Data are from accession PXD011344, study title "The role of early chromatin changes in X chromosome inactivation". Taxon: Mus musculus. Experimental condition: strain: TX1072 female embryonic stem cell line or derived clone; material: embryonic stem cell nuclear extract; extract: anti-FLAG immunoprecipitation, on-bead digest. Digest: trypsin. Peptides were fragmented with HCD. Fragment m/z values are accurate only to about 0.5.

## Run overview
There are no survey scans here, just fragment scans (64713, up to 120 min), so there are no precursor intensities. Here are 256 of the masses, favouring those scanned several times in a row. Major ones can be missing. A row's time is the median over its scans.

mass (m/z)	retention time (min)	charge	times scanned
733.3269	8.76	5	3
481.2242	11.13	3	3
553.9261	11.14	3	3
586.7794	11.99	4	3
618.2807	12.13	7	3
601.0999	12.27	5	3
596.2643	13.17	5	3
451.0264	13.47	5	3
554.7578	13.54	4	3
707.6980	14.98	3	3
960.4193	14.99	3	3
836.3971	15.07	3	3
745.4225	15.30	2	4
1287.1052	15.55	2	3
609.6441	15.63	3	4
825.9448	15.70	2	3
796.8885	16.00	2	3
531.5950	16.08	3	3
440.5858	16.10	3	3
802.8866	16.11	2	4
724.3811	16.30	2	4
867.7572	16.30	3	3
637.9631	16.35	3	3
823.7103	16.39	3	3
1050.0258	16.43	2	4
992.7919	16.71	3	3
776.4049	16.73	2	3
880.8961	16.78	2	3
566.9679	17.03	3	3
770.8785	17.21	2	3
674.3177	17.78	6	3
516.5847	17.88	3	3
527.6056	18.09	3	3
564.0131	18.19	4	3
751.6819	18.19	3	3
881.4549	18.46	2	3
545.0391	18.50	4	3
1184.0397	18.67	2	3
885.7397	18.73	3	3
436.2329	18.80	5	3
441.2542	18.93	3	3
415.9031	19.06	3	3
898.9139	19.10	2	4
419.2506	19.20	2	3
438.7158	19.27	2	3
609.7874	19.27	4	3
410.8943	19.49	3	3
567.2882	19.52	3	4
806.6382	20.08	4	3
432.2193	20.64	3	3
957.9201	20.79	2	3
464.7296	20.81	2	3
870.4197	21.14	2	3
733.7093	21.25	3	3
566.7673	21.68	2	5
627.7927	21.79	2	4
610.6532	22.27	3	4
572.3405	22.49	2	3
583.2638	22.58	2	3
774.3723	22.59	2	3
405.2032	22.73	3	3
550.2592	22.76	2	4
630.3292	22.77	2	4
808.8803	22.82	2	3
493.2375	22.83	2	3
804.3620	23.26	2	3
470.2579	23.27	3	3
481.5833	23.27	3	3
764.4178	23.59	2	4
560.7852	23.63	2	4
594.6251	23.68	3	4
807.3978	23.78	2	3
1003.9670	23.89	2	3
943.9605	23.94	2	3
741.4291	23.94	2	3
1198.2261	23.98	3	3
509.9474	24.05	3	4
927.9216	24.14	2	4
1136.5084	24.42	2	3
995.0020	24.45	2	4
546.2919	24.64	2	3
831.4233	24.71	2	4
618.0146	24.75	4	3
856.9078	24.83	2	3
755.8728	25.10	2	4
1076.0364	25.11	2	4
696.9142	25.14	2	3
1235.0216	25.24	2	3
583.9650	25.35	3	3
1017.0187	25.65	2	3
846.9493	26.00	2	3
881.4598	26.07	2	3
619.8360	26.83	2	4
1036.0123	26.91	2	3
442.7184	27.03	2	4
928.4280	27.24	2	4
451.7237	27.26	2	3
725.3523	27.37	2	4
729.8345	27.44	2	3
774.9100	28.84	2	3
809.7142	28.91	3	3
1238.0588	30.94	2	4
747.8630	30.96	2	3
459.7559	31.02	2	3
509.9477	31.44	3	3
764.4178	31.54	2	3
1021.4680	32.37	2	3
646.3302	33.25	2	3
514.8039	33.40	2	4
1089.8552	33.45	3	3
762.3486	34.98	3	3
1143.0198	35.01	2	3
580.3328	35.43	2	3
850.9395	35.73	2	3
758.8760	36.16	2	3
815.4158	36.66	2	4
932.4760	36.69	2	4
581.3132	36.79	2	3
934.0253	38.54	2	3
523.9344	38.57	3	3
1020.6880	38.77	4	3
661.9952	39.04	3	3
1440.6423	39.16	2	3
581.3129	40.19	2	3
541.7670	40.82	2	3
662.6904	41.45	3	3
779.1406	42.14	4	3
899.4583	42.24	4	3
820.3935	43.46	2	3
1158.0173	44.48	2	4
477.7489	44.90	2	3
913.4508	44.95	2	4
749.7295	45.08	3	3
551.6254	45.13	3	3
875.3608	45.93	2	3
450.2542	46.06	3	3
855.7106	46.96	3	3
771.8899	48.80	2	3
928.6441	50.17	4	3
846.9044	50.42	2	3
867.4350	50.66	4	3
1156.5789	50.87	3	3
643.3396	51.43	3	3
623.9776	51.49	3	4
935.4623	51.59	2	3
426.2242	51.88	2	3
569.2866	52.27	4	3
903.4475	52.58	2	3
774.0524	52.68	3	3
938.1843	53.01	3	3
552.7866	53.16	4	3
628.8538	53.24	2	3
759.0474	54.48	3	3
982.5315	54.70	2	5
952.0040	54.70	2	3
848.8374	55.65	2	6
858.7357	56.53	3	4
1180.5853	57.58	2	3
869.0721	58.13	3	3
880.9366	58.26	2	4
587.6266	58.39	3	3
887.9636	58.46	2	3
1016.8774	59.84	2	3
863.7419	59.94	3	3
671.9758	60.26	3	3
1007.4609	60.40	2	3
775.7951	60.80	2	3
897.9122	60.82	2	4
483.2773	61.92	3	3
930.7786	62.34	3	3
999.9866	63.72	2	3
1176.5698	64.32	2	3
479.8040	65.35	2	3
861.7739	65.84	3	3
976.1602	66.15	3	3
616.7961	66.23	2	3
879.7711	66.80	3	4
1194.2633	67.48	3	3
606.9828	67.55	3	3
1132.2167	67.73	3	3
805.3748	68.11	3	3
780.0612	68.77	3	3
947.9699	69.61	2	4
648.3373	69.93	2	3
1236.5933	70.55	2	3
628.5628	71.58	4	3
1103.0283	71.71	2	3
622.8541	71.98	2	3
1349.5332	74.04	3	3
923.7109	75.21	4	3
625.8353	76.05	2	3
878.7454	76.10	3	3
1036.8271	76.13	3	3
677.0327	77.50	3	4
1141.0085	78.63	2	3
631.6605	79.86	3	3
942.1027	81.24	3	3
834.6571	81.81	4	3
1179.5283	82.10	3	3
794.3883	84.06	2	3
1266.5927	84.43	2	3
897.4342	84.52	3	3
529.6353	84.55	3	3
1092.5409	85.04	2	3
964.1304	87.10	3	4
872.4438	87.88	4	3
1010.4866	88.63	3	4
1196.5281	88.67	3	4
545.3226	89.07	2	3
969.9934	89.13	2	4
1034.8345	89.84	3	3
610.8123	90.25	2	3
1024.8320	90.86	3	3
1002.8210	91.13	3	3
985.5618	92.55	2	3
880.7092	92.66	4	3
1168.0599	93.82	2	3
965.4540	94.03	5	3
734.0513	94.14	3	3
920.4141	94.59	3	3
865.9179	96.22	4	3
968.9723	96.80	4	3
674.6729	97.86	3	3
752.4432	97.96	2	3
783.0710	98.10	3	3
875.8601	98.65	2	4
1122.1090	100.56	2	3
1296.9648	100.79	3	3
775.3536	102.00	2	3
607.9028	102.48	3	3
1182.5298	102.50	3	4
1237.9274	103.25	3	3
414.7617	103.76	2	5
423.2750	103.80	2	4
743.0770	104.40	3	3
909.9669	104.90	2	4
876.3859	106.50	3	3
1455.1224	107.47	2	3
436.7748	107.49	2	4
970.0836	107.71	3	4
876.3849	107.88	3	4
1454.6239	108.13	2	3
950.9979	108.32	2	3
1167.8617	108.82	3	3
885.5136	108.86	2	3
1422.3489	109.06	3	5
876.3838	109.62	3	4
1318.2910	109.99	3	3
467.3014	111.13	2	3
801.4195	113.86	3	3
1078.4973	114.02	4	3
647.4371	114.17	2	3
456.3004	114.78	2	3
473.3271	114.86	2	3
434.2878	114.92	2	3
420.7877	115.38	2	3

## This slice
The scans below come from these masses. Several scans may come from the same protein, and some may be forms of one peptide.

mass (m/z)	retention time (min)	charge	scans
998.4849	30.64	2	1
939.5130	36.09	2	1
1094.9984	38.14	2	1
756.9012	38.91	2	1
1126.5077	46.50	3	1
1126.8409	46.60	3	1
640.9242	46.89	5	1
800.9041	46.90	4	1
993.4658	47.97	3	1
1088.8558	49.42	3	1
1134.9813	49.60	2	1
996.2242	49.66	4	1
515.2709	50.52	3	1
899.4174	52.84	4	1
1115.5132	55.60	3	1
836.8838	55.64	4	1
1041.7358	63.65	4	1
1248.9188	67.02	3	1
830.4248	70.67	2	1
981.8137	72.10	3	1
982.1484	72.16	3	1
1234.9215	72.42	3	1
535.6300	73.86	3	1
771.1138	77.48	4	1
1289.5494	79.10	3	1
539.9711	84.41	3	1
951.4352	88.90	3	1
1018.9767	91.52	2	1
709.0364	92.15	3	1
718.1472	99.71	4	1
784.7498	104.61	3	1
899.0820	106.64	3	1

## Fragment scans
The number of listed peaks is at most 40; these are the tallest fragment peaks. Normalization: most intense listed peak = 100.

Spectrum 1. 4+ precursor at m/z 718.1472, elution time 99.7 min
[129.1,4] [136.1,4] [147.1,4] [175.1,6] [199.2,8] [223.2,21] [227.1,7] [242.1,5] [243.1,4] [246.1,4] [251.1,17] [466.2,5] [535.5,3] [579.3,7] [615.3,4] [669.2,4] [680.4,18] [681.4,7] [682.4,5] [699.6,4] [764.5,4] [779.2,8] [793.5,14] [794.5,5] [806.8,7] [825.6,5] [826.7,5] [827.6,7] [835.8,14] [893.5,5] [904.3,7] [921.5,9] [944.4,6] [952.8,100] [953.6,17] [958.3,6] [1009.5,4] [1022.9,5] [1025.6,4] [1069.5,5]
Marked peaks: y1 +R (175.1), y3 +QY (466.2), y4 +I (579.3), y5 +T (680.4), y6 +L (793.5), y7 +Q (921.5), y13++ (779.2), y14++ +I (835.8), y16++ +NM (958.3), b2 +LL (227.1), b9 (1069.5), a2 (199.2), Imm-Y (136.1), y5 isotope (681.4), y6 isotope (794.5)
Best candidate: LLEENVEQNMIGRLPVLQLTIQYR
Probability correct: 99%
Source protein: Probable helicase senataxin (Setx, A2AKX3)

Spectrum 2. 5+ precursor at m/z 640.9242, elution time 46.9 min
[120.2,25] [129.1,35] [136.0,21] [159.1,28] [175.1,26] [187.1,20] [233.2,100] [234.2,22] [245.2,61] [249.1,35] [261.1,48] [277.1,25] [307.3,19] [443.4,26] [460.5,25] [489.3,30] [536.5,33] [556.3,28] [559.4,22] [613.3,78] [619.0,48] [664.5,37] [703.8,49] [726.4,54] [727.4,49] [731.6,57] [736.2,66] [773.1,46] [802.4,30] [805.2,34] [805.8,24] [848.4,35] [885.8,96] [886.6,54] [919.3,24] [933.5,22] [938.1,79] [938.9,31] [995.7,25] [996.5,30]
Marked peaks: y1 +R (175.1), y4 +PFH (556.3), y5 +G (613.3), y5++ (307.3), y8++ +GSQ (443.4), y9++ +W (536.5), y13++ (726.4), y18++ (995.7), y22+++ (805.2), y23+++ +E (848.4), b2 +IF (261.1), b15-H2O++ (802.4), a2 (233.2), y26+++ or y17-H2O++ (938.1), Imm-F (120.2), Imm-W (159.1)
Best candidate: IFEGVLESHAKPESPKPAPDWGSQGPFHR
Probability correct: 99%
Source protein: HCLS1-associated protein X-1 (Hax1, O35387)

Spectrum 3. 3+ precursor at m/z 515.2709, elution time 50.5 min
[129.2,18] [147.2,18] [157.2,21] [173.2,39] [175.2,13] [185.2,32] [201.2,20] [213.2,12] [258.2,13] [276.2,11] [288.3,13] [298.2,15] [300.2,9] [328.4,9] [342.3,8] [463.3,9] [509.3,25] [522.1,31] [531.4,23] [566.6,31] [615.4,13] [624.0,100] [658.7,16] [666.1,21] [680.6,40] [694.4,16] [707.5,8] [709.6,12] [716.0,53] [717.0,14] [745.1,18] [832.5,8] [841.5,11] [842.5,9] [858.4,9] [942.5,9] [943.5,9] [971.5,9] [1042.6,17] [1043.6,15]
Marked peaks: y1 +K (147.2), y2 +E (276.2), y10++ (566.6), y11++ +D (624.0), y12++ +I (680.6), y13++ +A (716.0), b2 +(+42.01)-AA (185.2), b3 +I (298.2), b9 (971.5), y1-H2O (129.2), y2-H2O (258.2), a2 (157.2), prec-H2O+++ (509.3)
Best candidate: (+42.01)-AAIDTERDGLALEK
Probability correct: 99%
Source protein: Arginine/serine-rich coiled-coil protein 2 (Rsrc2, S4R2L4)

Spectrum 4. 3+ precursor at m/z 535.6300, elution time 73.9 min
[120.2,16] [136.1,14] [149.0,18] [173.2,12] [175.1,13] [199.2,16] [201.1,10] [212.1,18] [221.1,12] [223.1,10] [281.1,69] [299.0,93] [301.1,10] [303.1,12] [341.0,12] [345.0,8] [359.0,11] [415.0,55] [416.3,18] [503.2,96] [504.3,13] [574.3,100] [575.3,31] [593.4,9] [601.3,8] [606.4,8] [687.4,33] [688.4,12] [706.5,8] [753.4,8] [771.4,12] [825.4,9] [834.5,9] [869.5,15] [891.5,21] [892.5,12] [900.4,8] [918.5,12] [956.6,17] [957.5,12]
Marked peaks: y1 +R (175.1), y2 +Q (303.1), y3 +L (416.3), y4 +S (503.2), y5 +A (574.3), y6 +L (687.4), y7 +F (834.5), y8 +G (891.5), b7 (601.3), b9 +IG (771.4), b10 +F (918.5), b3-H2O (212.1), b9-H2O (753.4), b10-H2O (900.4), b7++ or a4 (301.1), Imm-F (120.2), y4 isotope (504.3), y5 isotope (575.3), y8 isotope (892.5)
Best candidate: ASAVQGSIGFLASLQR
Probability correct: 99%
Source protein: Probable helicase senataxin (Setx, A2AKX3)

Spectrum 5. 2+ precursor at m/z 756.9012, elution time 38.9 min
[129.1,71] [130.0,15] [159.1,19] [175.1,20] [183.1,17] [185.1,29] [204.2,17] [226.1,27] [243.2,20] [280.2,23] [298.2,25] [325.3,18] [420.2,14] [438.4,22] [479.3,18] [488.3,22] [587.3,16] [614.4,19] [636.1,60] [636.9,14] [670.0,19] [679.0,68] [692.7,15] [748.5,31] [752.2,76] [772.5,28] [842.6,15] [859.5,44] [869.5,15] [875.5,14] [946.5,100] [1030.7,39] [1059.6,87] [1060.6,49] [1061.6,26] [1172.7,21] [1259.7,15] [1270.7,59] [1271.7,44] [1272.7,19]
Marked peaks: y1 +R (175.1), y5 (614.4), y11++ (587.3), y12 +P (1270.7), y12++ (636.1), b2 +KN (243.2), b13++ (670.0), b2-NH3 (226.1), y12 isotope (1271.7)
Best candidate: KNPLGNCGDINLVR
Probability correct: 90%
Source protein: Probable helicase senataxin (Setx, A2AKX3)

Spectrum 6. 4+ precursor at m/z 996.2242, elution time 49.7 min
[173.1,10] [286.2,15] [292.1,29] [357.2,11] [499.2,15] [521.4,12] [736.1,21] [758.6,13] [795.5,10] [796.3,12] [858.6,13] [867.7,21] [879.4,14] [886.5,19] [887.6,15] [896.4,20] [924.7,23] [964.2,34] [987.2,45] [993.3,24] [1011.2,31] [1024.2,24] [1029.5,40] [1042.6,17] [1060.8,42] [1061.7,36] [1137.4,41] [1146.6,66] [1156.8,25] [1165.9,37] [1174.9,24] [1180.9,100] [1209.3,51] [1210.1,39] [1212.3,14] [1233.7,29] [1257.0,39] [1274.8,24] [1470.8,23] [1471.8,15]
Marked peaks: y8 (886.5), y16++ (867.7), y19++ +SLL (1024.2), y21++ +PE (1137.4), y21+++ (758.6), y22++ +G (1165.9), y23++ +S (1209.3), y29+++ (1029.5), b7 (896.4), b8 +P (993.3), b18++ (1011.2), y22-H2O++ (1156.8), b7-NH3 (879.4)
Best candidate: FYSQQNQPNLDTQSGPESLLNSQSSESKPQTPSQTK isolated at M+1
Probability correct: 45%
Source protein: Zinc finger MYM-type protein 3 (Zmym3, Q9JLM4), if the peptide is right

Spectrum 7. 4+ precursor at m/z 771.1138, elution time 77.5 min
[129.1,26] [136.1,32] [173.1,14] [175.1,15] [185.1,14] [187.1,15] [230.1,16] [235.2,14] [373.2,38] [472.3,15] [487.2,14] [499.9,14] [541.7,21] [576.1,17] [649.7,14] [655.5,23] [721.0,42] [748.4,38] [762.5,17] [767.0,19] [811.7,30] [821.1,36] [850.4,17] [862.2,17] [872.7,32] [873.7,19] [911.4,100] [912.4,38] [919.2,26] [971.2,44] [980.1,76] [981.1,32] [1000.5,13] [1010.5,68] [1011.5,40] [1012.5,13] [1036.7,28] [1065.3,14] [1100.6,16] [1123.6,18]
Marked peaks: y3 +PEK (373.2), y3++ (187.1), y4 +N (487.2), y6 +NF (748.4), y7 +Y (911.4), y8 +V (1010.5), y9 +I (1123.6), b2 +TK (230.1), b4 +LE (472.3), b11++ (655.5), b12++ +M (721.0), b14++ +VT (821.1), b15++ +C (872.7), b17++ +SQ (980.1), b18++ +I (1036.7), y1-H2O (129.1), b17-H2O++ (971.2), prec-H2O++++ (767.0), Imm-Y (136.1), y7 isotope (912.4), y8 isotope (1011.5)
Best candidate: TKLEPEPHFDDMVTCSQIVYNFNPEK
Probability correct: 99%
Source protein: Probable helicase senataxin (Setx, A2AKX3)

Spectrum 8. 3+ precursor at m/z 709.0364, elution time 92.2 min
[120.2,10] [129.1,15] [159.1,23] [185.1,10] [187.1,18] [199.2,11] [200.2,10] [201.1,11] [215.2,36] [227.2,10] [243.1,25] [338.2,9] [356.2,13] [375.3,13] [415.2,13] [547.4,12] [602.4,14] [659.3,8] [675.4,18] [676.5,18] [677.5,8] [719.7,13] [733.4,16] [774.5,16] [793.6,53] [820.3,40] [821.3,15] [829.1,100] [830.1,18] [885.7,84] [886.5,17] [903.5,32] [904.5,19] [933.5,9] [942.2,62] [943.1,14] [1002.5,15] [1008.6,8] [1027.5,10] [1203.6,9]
Marked peaks: y3 +LSR (375.3), y5 +GD (547.4), y7 +GE (733.4), y8 +S (820.3), y9 +L (933.5), y14++ (793.6), y15++ +A (829.1), y16++ +L (885.7), y17++ +L (942.2), b2 +EL (243.1), b3 +L (356.2), b7 (774.5), b3-H2O (338.2), b9-H2O (1027.5), a2 (215.2), Imm-F (120.2), y8 isotope (821.3)
Best candidate: ELLLAFSRDFLSGEGDLSR
Probability correct: 99%
Source protein: Abnormal spindle-like microcephaly-associated protein homolog (Aspm, Q8CJ27)

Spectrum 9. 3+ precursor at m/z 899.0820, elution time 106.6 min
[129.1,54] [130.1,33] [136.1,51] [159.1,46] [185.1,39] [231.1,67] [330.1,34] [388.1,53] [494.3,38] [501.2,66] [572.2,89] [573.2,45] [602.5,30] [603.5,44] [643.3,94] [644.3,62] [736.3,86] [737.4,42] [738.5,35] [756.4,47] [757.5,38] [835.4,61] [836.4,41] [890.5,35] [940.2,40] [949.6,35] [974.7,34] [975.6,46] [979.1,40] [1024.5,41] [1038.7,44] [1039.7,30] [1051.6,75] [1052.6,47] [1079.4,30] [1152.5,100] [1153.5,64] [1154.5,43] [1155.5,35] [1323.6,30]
Marked peaks: y4 (494.3), y6 +NQ (736.3), y7 +V (835.4), y9 +CL (1051.6), y10 +T (1152.5), b2 +TE (231.1), b3 +V (330.1), b9 (890.5), Imm-W (159.1), y6 isotope (737.4), y7 isotope (836.4), y9 isotope (1052.6), y10 isotope (1153.5)
Best candidate: TEVAEASSDPWVTGITCLVNQCESR
Probability correct: 90%
Source protein: Probable helicase senataxin (Setx, A2AKX3)

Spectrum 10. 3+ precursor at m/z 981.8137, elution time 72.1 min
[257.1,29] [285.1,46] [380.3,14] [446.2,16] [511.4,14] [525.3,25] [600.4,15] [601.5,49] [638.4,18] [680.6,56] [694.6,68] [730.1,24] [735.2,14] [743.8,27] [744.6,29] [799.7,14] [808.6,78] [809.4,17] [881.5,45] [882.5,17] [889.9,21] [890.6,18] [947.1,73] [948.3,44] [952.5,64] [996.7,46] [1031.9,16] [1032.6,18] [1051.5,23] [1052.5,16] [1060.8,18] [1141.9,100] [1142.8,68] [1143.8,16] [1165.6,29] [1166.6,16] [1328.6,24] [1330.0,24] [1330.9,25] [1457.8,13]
Marked peaks: y4 (525.3), y5 +L (638.4), y7 +GW (881.5), y8 +A (952.5), y9 +V (1051.5), y10 +N (1165.6), y11 +Y (1328.6), y12 +E (1457.8), y23++ (1330.0), b2 +HF (285.1), b4 +LL (511.4), b11++ (601.5), b12++ +W (694.6), b13++ +V (743.8), b14++ +E (808.6), b15++ +Y (889.9), b16++ +N (947.1), b17++ +V (996.7), b18++ +A (1031.9), b19++ +G (1060.8), b3-H2O (380.3), b13-H2O++ (735.2), a2 (257.1), y7 isotope (882.5), y9 isotope (1052.5), y10 isotope (1166.6)
Best candidate: HFLLGHSHGTNWVEYNVAGWLNYTK
Probability correct: 99%
Source protein: Unconventional myosin-XVIIIa (Myo18a, Q9JMH9)

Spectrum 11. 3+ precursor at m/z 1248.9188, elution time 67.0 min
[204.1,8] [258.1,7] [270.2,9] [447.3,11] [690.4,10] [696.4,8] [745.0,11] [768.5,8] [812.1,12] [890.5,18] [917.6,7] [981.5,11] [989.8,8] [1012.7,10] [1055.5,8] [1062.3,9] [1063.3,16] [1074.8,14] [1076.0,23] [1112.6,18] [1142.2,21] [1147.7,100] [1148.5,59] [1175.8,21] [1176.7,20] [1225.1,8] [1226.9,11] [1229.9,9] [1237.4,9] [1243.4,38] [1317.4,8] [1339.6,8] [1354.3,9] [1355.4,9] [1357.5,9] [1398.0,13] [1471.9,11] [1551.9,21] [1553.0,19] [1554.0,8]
Marked peaks: y2 +GK (204.1), y5 +GSV (447.3), y7 +KD (690.4), y9 +SL (890.5), y15++ (768.5), y16++ +S (812.1), y20++ (1055.5), y25++ (1317.4), y30+++ (1063.3), b3 +GVI (270.2), b7 (696.4), b11 (1112.6), b15++ (745.0), b19++ (1012.7), b20++ +V (1062.3), b28++ (1471.9), y10 or y19++ (989.8), y23++ or y35+++ (1229.9)
Best candidate: GVIMSAHSLTDSSSDFMEQVSTSNEDVSLKDGSVGK
Probability correct: 90%
Source protein: Probable helicase senataxin (Setx, A2AKX3)

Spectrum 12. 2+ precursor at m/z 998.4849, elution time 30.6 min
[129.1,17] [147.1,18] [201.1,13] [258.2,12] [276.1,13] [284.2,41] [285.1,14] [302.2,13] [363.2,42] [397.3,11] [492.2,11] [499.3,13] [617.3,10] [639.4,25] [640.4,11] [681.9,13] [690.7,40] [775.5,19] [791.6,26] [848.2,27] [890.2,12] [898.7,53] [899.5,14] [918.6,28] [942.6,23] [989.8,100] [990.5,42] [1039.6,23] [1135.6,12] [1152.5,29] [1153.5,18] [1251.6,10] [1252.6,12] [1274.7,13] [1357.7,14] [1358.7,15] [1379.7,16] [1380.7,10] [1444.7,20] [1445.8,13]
Marked peaks: y1 +K (147.1), y2 +E (276.1), y3 +S (363.2), y4 +E (492.2), y5 +F (639.4), y9 (1152.5), y10 +V (1251.6), y11 +Q (1379.7), y11++ (690.7), y13++ +SD (791.6), y14++ +L (848.2), y15++ +T (898.7), b2 +LS (201.1), b3 +T (302.2), b6 +LSD (617.3), b12 (1357.7), y1-H2O (129.1), y2-H2O (258.2), y9-NH3 (1135.6), b3-H2O (284.2), b4-H2O (397.3), prec-H2O++ (989.8), y5 isotope (640.4), y9 isotope (1153.5), b12 isotope (1358.7), y11 isotope (1380.7)
Best candidate: LSTLSDQVNQRDFESEK
Probability correct: 99%
Source protein: Unconventional myosin-XVIIIa (Myo18a, Q9JMH9)

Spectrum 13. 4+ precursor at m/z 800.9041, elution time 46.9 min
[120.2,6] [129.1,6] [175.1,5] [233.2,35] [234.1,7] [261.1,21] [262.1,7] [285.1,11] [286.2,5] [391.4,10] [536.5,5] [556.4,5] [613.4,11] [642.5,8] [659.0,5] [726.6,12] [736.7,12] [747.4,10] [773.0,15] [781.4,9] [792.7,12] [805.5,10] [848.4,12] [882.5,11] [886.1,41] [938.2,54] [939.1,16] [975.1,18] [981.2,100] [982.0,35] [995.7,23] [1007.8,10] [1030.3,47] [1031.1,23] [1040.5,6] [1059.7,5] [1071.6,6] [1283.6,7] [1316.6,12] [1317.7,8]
The same neutral mass as scan 2, in a different charge state and at about the same time. The peaks in common include scan 2's y1, y4, y5, y9++, y13++, y18++, y22+++ and y23+++.
Marked peaks: y1 +R (175.1), y4 +PFH (556.4), y5 +G (613.4), y9 (1071.6), y9++ (536.5), y11 +PD (1283.6), y11++ (642.5), y13++ +PA (726.6), y16++ +SPK (882.5), y18++ +PE (995.7), y19++ +K (1059.7), y22+++ +SHA (805.5), y23+++ +E (848.4), y24+++ +L (886.1), y27+++ +EGV (981.2), y28+++ +F (1030.3), b2 +IF (261.1), b19++ (1007.8), b21+++ +DW (773.0), y14-H2O++ (781.4), y27-H2O+++ (975.1), a2 (233.2), y26+++ or y17-H2O++ (938.2), Imm-F (120.2)
Best candidate: IFEGVLESHAKPESPKPAPDWGSQGPFHR
Probability correct: 99%
Source protein: HCLS1-associated protein X-1 (Hax1, O35387)

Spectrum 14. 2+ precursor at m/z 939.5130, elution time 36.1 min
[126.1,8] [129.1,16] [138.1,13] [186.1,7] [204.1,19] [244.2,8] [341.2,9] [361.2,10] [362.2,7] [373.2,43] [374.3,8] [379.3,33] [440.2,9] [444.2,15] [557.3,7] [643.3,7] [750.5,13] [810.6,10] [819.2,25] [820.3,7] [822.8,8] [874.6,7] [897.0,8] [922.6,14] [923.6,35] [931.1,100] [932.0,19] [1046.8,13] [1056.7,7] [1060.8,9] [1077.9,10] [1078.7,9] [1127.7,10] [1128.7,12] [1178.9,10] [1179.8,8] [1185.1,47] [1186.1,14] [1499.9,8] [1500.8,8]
Marked peaks: y3 +PEK (373.2), y4 +A (444.2), y5 +L (557.3), y13 (1499.9), y13++ (750.5), y14++ +H (819.2), b3 +QLH (379.3), y1-H2O (129.1), y10-H2O (1127.7), y10-NH3 (1128.7), b3-H2O (361.2), y3 isotope (374.3), y13 isotope (1500.8)
Best candidate: QLHPKENDLVFLAPEK
Probability correct: 90%
Source protein: Probable helicase senataxin (Setx, A2AKX3)

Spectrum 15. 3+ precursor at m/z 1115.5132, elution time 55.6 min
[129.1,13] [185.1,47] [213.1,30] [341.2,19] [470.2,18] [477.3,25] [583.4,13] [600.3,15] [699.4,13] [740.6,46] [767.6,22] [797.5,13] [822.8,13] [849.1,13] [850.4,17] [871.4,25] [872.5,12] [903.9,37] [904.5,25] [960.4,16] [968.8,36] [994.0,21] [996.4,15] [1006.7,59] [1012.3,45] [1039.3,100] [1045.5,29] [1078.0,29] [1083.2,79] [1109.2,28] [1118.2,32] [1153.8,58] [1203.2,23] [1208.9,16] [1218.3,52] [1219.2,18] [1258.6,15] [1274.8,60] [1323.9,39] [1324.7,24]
Marked peaks: y4 (477.3), y8 (871.4), y16++ (903.9), y17++ +E (968.8), y23++ (1323.9), y29+++ (1078.0), b2 +IV (213.1), b3 +Q (341.2), b6 +GSD (600.3), b7 +V (699.4), y1-H2O (129.1), y20-H3PO4++ (1118.2), y21-H3PO4++ (1153.8), y22-H3PO4++ (1218.3), y23-H3PO4++ (1274.8), a2 (185.1), prec-H3PO4+++ (1083.2), y8 isotope (872.5)
Best candidate: IVQGSDVLEADS(+79.97)DEPDDHRVSEPLAISNEK
Probability correct: 85%
Source protein: Probable helicase senataxin (Setx, A2AKX3)

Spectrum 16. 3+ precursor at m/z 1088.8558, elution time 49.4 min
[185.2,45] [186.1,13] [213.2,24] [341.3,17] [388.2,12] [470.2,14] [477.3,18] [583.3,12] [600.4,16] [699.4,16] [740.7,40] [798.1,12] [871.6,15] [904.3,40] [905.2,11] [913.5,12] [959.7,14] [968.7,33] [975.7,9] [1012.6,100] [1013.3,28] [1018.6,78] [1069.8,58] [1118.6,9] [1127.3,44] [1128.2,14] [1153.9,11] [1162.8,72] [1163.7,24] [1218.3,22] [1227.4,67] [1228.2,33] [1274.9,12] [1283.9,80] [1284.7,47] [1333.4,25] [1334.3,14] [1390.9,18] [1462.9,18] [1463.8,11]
Compared with scan 15, this peptide measures about 79.97 Da lighter. Shared peaks include that scan's b2, b3, b6, b7, y4, y8, y16++ and y17++. Shifted by that mass, divided by the ion's charge: that scan's y23++ to 1283.9.
Marked peaks: y4 (477.3), y8 (871.6), y13++ (740.7), y14++ +D (798.1), y16++ +PD (904.3), y17++ +E (968.7), y19++ +SD (1069.8), y20++ +D (1127.3), y21++ +A (1162.8), y22++ +E (1227.4), y23++ +L (1283.9), y24++ +V (1333.4), y25++ +D (1390.9), y27++ +GS (1462.9), y27+++ (975.7), y28+++ +Q (1018.6), b2 +IV (213.2), b3 +Q (341.3), b6 +GSD (600.4), b7 +V (699.4), b10 +LEA (1012.6), y17-H2O++ (959.7), y22-H2O++ (1218.3), y23-H2O++ (1274.9), b6-NH3 (583.3), a2 (185.2), a9 (913.5)
Best candidate: IVQGSDVLEADSDEPDDHRVSEPLAISNEK
Probability correct: 99%
Source protein: Probable helicase senataxin (Setx, A2AKX3)

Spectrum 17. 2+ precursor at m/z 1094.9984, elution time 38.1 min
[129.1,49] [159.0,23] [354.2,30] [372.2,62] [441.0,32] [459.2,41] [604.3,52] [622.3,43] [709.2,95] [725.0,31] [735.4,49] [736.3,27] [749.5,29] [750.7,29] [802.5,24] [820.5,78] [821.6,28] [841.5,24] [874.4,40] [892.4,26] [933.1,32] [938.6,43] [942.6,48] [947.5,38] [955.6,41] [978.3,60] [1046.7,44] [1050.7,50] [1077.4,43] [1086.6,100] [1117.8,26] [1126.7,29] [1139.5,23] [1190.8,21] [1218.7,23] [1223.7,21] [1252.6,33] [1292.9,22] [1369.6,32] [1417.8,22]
Marked peaks: y7 (749.5), y8 +A (820.5), y10 +TE (1050.7), y12 +SD (1252.6), y18++ (978.3), b3 +FSH (372.2), b4 +S (459.2), b5 +Y (622.3), b6 +L (735.4), b10 (1139.5), b12 +TE (1369.6), b15++ +AKL (841.5), y2-H2O (159.0), y8-H2O (802.5), b3-H2O (354.2), b5-H2O or y6-NH3 (604.3), b6 isotope (736.3), y8 isotope (821.6)
Best candidate: FSHSYLSDSDTEAKLTETSA
Probability correct: 99%
Source protein: Unconventional myosin-XVIIIa (Myo18a, Q9JMH9)

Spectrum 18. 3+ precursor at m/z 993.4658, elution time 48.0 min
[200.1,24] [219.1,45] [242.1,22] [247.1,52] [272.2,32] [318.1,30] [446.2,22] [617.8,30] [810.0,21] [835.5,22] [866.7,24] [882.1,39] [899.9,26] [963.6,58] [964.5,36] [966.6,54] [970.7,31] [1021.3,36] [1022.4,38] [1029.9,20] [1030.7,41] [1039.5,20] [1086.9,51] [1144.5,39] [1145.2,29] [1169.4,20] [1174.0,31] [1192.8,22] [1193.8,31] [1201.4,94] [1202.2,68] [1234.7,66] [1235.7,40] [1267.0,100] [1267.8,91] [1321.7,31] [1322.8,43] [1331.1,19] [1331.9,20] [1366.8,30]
Marked peaks: y14++ (866.7), y16++ +AQ(+0.98) (966.6), y17++ +Q (1030.7), y18++ +L (1086.9), y19++ +D (1144.5), y20++ +N (1201.4), y21++ +M (1267.0), y22++ +Q (1331.1), y23++ +A (1366.8), b2 +DM (247.1), b3 +A (318.1), b4 +Q (446.2), y20-H2O++ (1192.8), b18-H2O++ (1029.9), a2 (219.1), y13++ or b14++ (810.0)
Best candidate: DMAQMNDLQAQ(+0.98)IEESNKEKQELQEK
Probability correct: 35%
Alternative assignments: DMAQMNDLQAQIEESNKEKQ(+0.98)ELQEK (10%); DMAQMNDLQAQIEESN(+0.98)KEKQELQEK (10%); DMAQMNDLQAQIEESNKEKQELQ(+0.98)EK (10%)
Positional isomers that this scan does not fully resolve.
Source protein: Unconventional myosin-XVIIIa (Myo18a, Q9JMH9), if the peptide is right

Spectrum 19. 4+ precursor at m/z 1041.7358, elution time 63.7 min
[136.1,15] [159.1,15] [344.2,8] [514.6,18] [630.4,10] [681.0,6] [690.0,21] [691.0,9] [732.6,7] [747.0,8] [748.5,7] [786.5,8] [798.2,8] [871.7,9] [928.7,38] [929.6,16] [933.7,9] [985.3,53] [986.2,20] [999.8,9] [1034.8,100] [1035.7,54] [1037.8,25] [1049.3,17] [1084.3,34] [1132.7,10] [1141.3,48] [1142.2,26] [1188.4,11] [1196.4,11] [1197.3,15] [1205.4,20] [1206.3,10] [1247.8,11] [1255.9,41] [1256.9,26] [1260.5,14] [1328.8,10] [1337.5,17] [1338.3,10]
Marked peaks: y6 (630.4), y7 +R (786.5), y13++ (748.5), y15++ +MD (871.7), y16++ +N (928.7), y17++ +I (985.3), y18++ +V (1034.8), y19++ +V (1084.3), y20++ +N (1141.3), y21++ +Q (1205.4), y22++ +T (1255.9), y23++ +Y (1337.5), y31+++ (1188.4), b12++ (690.0), b17++ (999.8), b18++ +V (1049.3), b12-H2O++ (681.0), Imm-Y (136.1), Imm-W (159.1)
Best candidate: EAWTNKGPSYEDLYTQNVVINMDDQDDVHRPSLEGK
Probability correct: 90%
Source protein: General transcription factor IIE subunit 1 (Gtf2e1, Q9D0D5)

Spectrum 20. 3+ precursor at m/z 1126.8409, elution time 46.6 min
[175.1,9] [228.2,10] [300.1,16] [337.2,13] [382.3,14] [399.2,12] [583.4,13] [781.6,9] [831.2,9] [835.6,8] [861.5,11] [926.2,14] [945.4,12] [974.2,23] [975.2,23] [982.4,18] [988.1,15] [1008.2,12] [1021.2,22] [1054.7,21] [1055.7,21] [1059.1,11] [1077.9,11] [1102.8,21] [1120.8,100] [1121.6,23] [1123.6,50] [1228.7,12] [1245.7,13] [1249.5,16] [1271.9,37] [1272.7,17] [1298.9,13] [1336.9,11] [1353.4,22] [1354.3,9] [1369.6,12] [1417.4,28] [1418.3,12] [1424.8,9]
Marked peaks: y1 +R (175.1), y9++ (583.4), y15++ (861.5), y16++ +E (926.2), y18++ +MK (1055.7), y22++ (1271.9), y23++ +Y (1353.4), y25++ +GA (1417.4), y25+++ (945.4), y26+++ +Q (988.1), y28+++ +TV (1054.7), b7++ (337.2), y2-H2O (228.2), b3-H2O (300.1), b4-H2O (399.2), prec-H2O+++ (1120.8)
Best candidate: ESTVQGAYSSEEMKEGGIDVDTFQEREEAR isolated at M+1
Probability correct: 35%
Source protein: General transcription factor IIE subunit 1 (Gtf2e1, Q9D0D5), if the peptide is right

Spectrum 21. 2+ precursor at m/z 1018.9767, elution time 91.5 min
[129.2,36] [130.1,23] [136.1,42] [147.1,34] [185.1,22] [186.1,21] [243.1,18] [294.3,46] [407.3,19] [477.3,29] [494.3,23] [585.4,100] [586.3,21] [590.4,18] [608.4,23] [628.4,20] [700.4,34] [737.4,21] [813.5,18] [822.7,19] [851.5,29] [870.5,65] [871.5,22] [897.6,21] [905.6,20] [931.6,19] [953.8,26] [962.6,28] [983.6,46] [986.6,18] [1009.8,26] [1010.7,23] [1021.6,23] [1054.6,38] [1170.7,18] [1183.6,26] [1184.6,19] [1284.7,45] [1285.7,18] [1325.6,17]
Marked peaks: y1 +K (147.1), y8 (870.5), b6 (813.5), b12 (1325.6), y1-H2O (129.2), y9 or b8 (983.6), y10 or b9 (1054.6), Imm-Y (136.1), y8 isotope (871.5)
Best candidate: HFGWVWIGAIASDDDYGK
Probability correct: 90%
Source protein: Vomeronasal 2, receptor 3 (Vmn2r3, H3BJ88)

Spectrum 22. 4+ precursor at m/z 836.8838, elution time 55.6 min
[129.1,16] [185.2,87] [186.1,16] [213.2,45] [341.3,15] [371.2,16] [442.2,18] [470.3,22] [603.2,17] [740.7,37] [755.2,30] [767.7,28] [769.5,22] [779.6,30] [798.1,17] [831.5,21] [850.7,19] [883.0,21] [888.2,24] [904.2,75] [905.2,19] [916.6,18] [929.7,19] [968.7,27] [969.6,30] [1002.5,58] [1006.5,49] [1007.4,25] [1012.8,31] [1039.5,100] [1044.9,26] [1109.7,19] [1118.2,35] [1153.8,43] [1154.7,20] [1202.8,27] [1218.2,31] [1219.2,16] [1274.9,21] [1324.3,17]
Same neutral mass as scan 15, at another charge and at about the same time. Shared peaks include that scan's b2, b3, y16++ and y17++.
Marked peaks: y14++ (798.1), y16++ +PD (904.2), y16+++ (603.2), y17++ +E (968.7), y19++ +S(+79.97)D (1109.7), y21++ +AD (1202.8), y23+++ +LE (883.0), y28+++ (1044.9), b2 +IV (213.2), b3 +Q (341.3), b10 (1012.8), y1-H2O (129.1), y20-H3PO4++ (1118.2), y21-H3PO4++ (1153.8), y22-H3PO4++ (1218.2), y23-H3PO4++ (1274.9), b15-H3PO4++ (769.5), a2 (185.2)
Best candidate: IVQGSDVLEADS(+79.97)DEPDDHRVSEPLAISNEK
Probability correct: 75%
Source protein: Probable helicase senataxin (Setx, A2AKX3), if the peptide is right

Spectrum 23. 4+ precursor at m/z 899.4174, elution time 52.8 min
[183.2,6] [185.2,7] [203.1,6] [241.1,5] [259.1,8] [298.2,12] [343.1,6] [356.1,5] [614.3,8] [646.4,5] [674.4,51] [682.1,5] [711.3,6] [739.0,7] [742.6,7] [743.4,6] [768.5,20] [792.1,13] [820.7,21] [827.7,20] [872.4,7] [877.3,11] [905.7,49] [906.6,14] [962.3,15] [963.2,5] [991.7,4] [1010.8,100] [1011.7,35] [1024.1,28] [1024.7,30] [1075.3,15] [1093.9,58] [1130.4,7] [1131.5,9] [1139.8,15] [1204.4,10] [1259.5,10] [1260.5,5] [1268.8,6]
Marked peaks: y3 +APR (343.1), y12++ (742.6), y13++ +V (792.1), y14++ +A (827.7), y15++ +V (877.3), y16++ +G (905.7), y17++ +I (962.3), y18++ +P (1010.8), y18+++ (674.4), y19++ +E (1075.3), y20++ +E (1139.8), y21++ +E (1204.4), y22++ +E (1268.8), y28+++ (1093.9), y29+++ +I (1131.5), b2 +TT (203.1), y22-H2O++ (1259.5), b2-H2O (185.2), b3-H2O (298.2)
Best candidate: TTIPEEEEEEEEEPIGVAVEEERFHQQGAPR isolated at M+1
Probability correct: 45%
Alternative assignments: TTIPEEEEEEEEEPIGVAVEEERFHQ(+0.98)QGAPR (20%); TTIPEEEEEEEEEPIGVAVEEERFHQQ(+0.98)GAPR (15%)
Source protein: Lamin-B1 (Lmnb1, P14733)

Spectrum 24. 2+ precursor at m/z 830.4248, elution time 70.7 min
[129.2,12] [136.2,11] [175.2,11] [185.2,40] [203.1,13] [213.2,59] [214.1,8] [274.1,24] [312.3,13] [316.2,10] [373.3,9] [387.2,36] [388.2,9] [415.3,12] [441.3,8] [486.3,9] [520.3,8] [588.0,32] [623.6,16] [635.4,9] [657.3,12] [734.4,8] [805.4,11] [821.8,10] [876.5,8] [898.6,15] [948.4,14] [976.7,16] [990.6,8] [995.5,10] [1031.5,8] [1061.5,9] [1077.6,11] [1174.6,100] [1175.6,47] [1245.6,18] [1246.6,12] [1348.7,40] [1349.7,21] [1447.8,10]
Marked peaks: y4 (520.3), y5 +D (635.4), y6 +V (734.4), y7 +A (805.4), y8 +A (876.5), y9 +N (990.6), y10 +S (1077.6), y11 +P (1174.6), y11++ (588.0), y12 +A (1245.6), y12++ (623.6), y13 +C (1348.7), y14 +V (1447.8), b2 +VL (213.2), b3 +V (312.3), b4 +C (415.3), b5 +A (486.3), y1-H2O (129.2), y3-H2O (373.3), a2 (185.2), a4 (387.2), a10 (898.6), prec-H2O++ (821.8), y11 isotope (1175.6), y12 isotope (1246.6), y13 isotope (1349.7)
Best candidate: VLVCAPSNAAVDELMK
Probability correct: 99%
Source protein: Probable helicase senataxin (Setx, A2AKX3)

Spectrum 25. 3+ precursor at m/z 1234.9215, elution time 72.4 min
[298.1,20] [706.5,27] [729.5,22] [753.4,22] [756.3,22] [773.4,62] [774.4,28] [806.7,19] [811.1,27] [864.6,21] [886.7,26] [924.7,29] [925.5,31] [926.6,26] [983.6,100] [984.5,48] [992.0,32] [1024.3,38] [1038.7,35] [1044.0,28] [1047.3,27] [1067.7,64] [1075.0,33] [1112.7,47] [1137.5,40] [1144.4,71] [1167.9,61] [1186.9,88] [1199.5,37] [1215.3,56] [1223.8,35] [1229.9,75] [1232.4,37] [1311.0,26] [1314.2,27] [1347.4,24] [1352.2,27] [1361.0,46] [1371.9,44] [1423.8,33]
Marked peaks: y7 (773.4), y8 +L (886.7), y9 +P (983.6), y10 +E (1112.7), b12++ (729.5), b13++ +Y (811.1), b15++ +ID (924.7), b17++ +LN (1038.7), b19++ +EE (1167.9), b20++ +E (1232.4), b21+++ +Q (864.6), b22++ +E (1361.0), y7-NH3 (756.3), b3-NH3 (298.1), y7 isotope (774.4), y9 isotope (984.5)
Best candidate: VNTTEEENFKQHYIDLNEEEQEPLPAELCLK
Probability correct: 90%
Source protein: Probable helicase senataxin (Setx, A2AKX3)

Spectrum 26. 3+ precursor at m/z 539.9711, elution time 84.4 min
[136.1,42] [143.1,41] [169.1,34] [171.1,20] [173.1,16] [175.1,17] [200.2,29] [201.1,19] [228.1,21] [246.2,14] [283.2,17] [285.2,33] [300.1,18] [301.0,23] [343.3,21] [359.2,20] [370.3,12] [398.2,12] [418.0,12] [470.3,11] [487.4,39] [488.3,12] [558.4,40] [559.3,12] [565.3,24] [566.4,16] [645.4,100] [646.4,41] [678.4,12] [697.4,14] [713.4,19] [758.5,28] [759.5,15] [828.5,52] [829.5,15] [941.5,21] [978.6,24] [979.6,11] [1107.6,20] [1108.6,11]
Marked peaks: y1 +R (175.1), y2 +A (246.2), y3 +L (359.2), y4 +Q (487.4), y5 +A (558.4), y6 +S (645.4), y7 +L (758.5), y9 +GY (978.6), y10 +E (1107.6), b2 +AV (171.1), b3 +N (285.2), b4 +I (398.2), b7 +IEG (697.4), y2-H2O (228.1), y4-NH3 (470.3), b14-H2O++ (713.4), a2 (143.1), a4 (370.3), Imm-Y (136.1), y4 isotope (488.3), y5 isotope (559.3), y6 isotope (646.4), y7 isotope (759.5), y9 isotope (979.6), y10 isotope (1108.6)
Best candidate: AVNIIEGYLSAQLAR
Probability correct: 99%
Source protein: Abnormal spindle-like microcephaly-associated protein homolog (Aspm, Q8CJ27)

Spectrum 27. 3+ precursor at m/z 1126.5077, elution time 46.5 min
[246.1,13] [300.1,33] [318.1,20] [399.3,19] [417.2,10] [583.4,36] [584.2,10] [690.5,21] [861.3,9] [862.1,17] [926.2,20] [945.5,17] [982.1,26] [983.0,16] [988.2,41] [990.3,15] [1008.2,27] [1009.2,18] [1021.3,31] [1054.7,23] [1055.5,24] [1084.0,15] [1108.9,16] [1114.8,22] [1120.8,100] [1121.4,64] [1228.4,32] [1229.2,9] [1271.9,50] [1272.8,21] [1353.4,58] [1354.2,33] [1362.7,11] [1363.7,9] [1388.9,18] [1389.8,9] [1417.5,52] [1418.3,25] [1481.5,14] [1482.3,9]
Marked peaks: y2 +AR (246.1), y9++ (583.4), y11++ +VD (690.5), y15++ (861.3), y17++ +KE (990.3), y18++ +M (1055.5), y21++ +SEE (1228.4), y22++ +S (1271.9), y23++ +Y (1353.4), y24++ +A (1388.9), y25++ +G (1417.5), y25+++ (945.5), y26++ +Q (1481.5), y26+++ (988.2), y28+++ +TV (1054.7), b3 +EST (318.1), b4 +V (417.2), y11-NH3 (1362.7), b3-H2O (300.1), b4-H2O (399.3), b11-H2O (1121.4), y16++ or y24+++ (926.2), prec-H2O+++ (1120.8), y11-NH3 isotope (1363.7)
Best candidate: ESTVQGAYSSEEMKEGGIDVDTFQEREEAR
Probability correct: 90%
Source protein: General transcription factor IIE subunit 1 (Gtf2e1, Q9D0D5)

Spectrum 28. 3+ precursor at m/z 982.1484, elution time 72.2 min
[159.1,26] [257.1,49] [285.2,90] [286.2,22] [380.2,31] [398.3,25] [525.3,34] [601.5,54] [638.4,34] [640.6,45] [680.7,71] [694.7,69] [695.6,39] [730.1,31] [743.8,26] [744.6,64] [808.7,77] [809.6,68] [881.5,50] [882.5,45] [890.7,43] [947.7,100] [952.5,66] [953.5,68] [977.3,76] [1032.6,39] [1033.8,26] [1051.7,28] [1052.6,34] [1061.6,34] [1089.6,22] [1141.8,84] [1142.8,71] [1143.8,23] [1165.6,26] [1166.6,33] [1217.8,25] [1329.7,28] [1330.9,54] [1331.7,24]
Relative to scan 10, this peptide measures about 1.00 Da heavier. Shared peaks include scan 10's b12++, b13++, b14++, y4, y5, y7, y8 and y9.
Marked peaks: y4 (525.3), y5 +L (638.4), y7 +GW (881.5), y8 +A (952.5), y9 +V (1051.7), y10 +N(+0.98) (1166.6), y11 +Y (1329.7), y12++ +E (730.1), y21++ (1217.8), y23++ +LL (1330.9), b2 +HF (285.2), b3 +L (398.3), b11++ (601.5), b12++ +W (694.7), b13++ +V (743.8), b14++ +E (808.7), b16++ +YN(+0.98) (947.7), b18++ +VA (1032.6), b3-H2O (380.2), a2 (257.1), Imm-W (159.1)
Best candidate: HFLLGHSHGTNWVEYN(+0.98)VAGWLNYTK
Probability correct: 60%
Alternative assignments: HFLLGHSHGTN(+0.98)WVEYNVAGWLNYTK (25%)
Positional isomers that this scan does not fully resolve.
Source protein: Unconventional myosin-XVIIIa (Myo18a, Q9JMH9)

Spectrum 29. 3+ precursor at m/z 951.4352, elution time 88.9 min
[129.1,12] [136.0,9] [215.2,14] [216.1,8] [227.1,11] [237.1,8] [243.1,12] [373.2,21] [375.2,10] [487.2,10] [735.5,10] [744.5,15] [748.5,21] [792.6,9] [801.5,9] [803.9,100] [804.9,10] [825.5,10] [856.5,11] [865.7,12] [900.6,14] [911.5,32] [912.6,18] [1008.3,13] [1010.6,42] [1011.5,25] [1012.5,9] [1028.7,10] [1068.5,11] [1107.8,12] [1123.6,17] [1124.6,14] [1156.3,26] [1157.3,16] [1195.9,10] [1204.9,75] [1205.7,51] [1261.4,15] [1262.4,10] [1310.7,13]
Relative to scan 7, the neutral mass is about 229.14 Da lighter. The peaks in common include scan 7's y3, y4, y6, y7, y8 and y9. Shifted by that mass, divided by the ion's charge: scan 7's b4 to 243.1 (b2 here), b17++ to 865.7 (b15++ here).
Marked peaks: y3 +PEK (373.2), y4 +N (487.2), y6 +NF (748.5), y7 +Y (911.5), y8 +V (1010.6), y9 +I (1123.6), b2 +LE (243.1), b11 (1310.7), b14++ +TCS (801.5), b15++ +Q (865.7), y1-H2O (129.1), b14-H2O++ (792.6), b15-H2O++ (856.5), a2 (215.2), Imm-Y (136.0), y7 isotope (912.6), y8 isotope (1011.5), y9 isotope (1124.6)
Best candidate: LEPEPHFDDMVTCSQIVYNFNPEK
Probability correct: 90%
Source protein: Probable helicase senataxin (Setx, A2AKX3)

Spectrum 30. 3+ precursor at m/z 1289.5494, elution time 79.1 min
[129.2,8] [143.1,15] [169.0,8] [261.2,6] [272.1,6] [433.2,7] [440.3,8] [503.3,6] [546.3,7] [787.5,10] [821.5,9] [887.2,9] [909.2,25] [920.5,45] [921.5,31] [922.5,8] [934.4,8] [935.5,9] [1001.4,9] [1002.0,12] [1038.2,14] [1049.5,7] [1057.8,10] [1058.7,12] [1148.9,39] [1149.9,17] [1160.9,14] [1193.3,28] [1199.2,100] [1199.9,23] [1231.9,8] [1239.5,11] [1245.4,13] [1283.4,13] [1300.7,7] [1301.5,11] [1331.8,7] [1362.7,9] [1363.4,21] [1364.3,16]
Marked peaks: y2 +NK (261.2), y4 +LE (503.3), y7 +CSQ (821.5), y8 +L (934.4), y9 +D (1049.5), y15++ (887.2), y17++ +TQ (1001.4), y18++ +L (1057.8), y21++ +NLF (1245.4), y32+++ (1199.2), b2 +AA (143.1), b3 +E (272.1), b5 +PA (440.3), y1-H2O (129.2), prec-H2O+++ (1283.4)
Best candidate: AAEPASSSDTDDDDNLFLTQHDPQDMDLCSQLENK isolated at M+1
Probability correct: 85%
Source protein: Probable helicase senataxin (Setx, A2AKX3)

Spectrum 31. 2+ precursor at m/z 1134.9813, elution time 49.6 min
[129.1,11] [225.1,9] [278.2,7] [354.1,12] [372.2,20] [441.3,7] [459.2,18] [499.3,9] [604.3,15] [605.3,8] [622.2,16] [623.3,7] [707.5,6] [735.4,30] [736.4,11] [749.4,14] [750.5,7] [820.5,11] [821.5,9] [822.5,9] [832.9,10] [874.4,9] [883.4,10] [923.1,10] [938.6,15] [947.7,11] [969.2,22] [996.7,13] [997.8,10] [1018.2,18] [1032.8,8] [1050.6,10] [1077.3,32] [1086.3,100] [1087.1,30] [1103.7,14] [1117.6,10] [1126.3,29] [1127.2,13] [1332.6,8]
Against scan 17, the neutral mass is about 79.97 Da heavier. Recurring here: that scan's b3, b4, b5, b6, y7, y8 and y10. Moved by the same mass, divided by the ion's charge: scan 17's y12 to 1332.6, y18++ to 1018.2.
Marked peaks: y3 +TSA (278.2), y7 (749.4), y8 +A (820.5), y10 +TE (1050.6), y12 +S(+79.97)D (1332.6), y18++ (1018.2), b3 +FSH (372.2), b4 +S (459.2), b5 +Y (622.2), b6 +L (735.4), b7 +S (822.5), b17++ (996.7), y18-H3PO4++ (969.2), b3-H2O (354.1), b4-H2O (441.3), b5-H2O (604.3), b16-H3PO4++ (883.4), b17-H3PO4++ (947.7), a6 (707.5), prec-H3PO4++ (1086.3), prec-H2O++ (1126.3), b5 isotope (623.3), b6 isotope (736.4), y7 isotope (750.5)
Best candidate: FSHSYLSDS(+79.97)DTEAKLTETSA
Probability correct: 55%
Alternative assignments: FSHSYLS(+79.97)DSDTEAKLTETSA (30%); FSHSYLSDSDT(+79.97)EAKLTETSA (10%)
Positional isomers that this scan does not fully resolve.
Source protein: Unconventional myosin-XVIIIa (Myo18a, Q9JMH9)

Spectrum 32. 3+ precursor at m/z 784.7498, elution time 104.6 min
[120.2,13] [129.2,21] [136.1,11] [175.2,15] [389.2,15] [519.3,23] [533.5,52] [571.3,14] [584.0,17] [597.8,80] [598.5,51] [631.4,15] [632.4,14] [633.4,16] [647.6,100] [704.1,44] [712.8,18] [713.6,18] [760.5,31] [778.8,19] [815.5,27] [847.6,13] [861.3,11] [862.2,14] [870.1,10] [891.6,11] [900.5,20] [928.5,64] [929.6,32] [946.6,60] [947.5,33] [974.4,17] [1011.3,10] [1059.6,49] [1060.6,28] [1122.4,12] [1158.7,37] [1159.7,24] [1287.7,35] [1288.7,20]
Marked peaks: y1 +R (175.2), y3 +TL (389.2), y5 +LE (631.4), y6 +E (760.5), y7 +W (946.6), y8 +L (1059.6), y9 +V (1158.7), y10 +E (1287.7), y11++ +H (712.8), y14++ +PFL (891.6), b5 (571.3), b7 +PF (815.5), b8 +L (928.5), b9++ +H (533.5), b10++ +E (597.8), b11++ +V (647.6), b12++ +L (704.1), a8 (900.5), prec-H2O+++ (778.8), Imm-F (120.2), b8 isotope (929.6), y7 isotope (947.5), y8 isotope (1060.6), y9 isotope (1159.7), y10 isotope (1288.7)
Best candidate: ARDEVPFLHEVLWELETLR
Probability correct: 99%
Source protein: Probable helicase senataxin (Setx, A2AKX3)

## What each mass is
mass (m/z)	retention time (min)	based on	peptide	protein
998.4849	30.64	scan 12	LSTLSDQVNQRDFESEK	Myo18a
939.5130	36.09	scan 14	QLHPKENDLVFLAPEK	Setx
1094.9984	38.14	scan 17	FSHSYLSDSDTEAKLTETSA	Myo18a
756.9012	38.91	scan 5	KNPLGNCGDINLVR	Setx
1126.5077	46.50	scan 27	ESTVQGAYSSEEMKEGGIDVDTFQEREEAR	Gtf2e1
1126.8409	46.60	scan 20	ESTVQGAYSSEEMKEGGIDVDTFQEREEAR isolated at M+1 (only a guess)	Gtf2e1, if the peptide is right
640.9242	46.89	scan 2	IFEGVLESHAKPESPKPAPDWGSQGPFHR	Hax1
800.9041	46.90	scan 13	IFEGVLESHAKPESPKPAPDWGSQGPFHR	Hax1
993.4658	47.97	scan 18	DMAQMNDLQAQ(+0.98)IEESNKEKQELQEK (only a guess)	Myo18a, if the peptide is right
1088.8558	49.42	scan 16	IVQGSDVLEADSDEPDDHRVSEPLAISNEK	Setx
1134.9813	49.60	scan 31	FSHSYLSDS(+79.97)DTEAKLTETSA (site uncertain)	Myo18a
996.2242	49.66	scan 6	FYSQQNQPNLDTQSGPESLLNSQSSESKPQTPSQTK isolated at M+1 (only a guess)	Zmym3, if the peptide is right
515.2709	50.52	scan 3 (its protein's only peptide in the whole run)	(+42.01)-AAIDTERDGLALEK	Rsrc2 (rests on one peptide)
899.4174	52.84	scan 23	TTIPEEEEEEEEEPIGVAVEEERFHQQGAPR isolated at M+1 (modification uncertain)	Lmnb1
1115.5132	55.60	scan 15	IVQGSDVLEADS(+79.97)DEPDDHRVSEPLAISNEK	Setx
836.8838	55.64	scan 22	IVQGSDVLEADS(+79.97)DEPDDHRVSEPLAISNEK (uncertain)	Setx, if the peptide is right
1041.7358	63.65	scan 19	EAWTNKGPSYEDLYTQNVVINMDDQDDVHRPSLEGK	Gtf2e1
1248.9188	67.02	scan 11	GVIMSAHSLTDSSSDFMEQVSTSNEDVSLKDGSVGK	Setx
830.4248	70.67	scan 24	VLVCAPSNAAVDELMK	Setx
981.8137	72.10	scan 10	HFLLGHSHGTNWVEYNVAGWLNYTK	Myo18a
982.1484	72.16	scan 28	HFLLGHSHGTNWVEYN(+0.98)VAGWLNYTK (site uncertain)	Myo18a
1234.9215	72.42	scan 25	VNTTEEENFKQHYIDLNEEEQEPLPAELCLK	Setx
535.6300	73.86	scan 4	ASAVQGSIGFLASLQR	Setx
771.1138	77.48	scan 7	TKLEPEPHFDDMVTCSQIVYNFNPEK	Setx
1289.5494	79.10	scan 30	AAEPASSSDTDDDDNLFLTQHDPQDMDLCSQLENK isolated at M+1	Setx
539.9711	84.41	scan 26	AVNIIEGYLSAQLAR	Aspm
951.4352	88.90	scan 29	LEPEPHFDDMVTCSQIVYNFNPEK	Setx
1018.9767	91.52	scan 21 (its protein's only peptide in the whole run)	HFGWVWIGAIASDDDYGK	Vmn2r3 (rests on one peptide)
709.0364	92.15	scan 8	ELLLAFSRDFLSGEGDLSR	Aspm
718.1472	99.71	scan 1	LLEENVEQNMIGRLPVLQLTIQYR	Setx
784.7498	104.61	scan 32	ARDEVPFLHEVLWELETLR	Setx
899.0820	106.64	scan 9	TEVAEASSDPWVTGITCLVNQCESR	Setx

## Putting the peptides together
- Scans 1, 4, 5, 7, 9, 11, 14, 15, 16, 24, 25, 29, 30 and 32: 13 peptides of Probable helicase senataxin (Setx, A2AKX3). These scans cover residues 50-68, 338-363, 659-689, 736-771, 1365-1394, 1404-1428, 1465-1499, 1783-1798, 1979-1994, 2008-2021, 2212-2235 and 2368-2383 of its 2646 residues. Scan 22 may belong here too.
- Scans 8 and 26: 2 peptides of Abnormal spindle-like microcephaly-associated protein homolog (Aspm, Q8CJ27). These scans cover residues 892-910 and 2628-2642 of its 3122 residues.
- Scans 10, 12, 17, 28 and 31: 3 peptides of Unconventional myosin-XVIIIa (Myo18a, Q9JMH9). These scans cover residues 922-946, 1632-1648 and 2031-2050 of its 2050 residues. Scan 18 may belong here too.
- Scans 19 and 27: 2 peptides of General transcription factor IIE subunit 1 (Gtf2e1, Q9D0D5). These scans cover residues 237-272 and 283-312 of its 440 residues. Scan 20 may belong here too.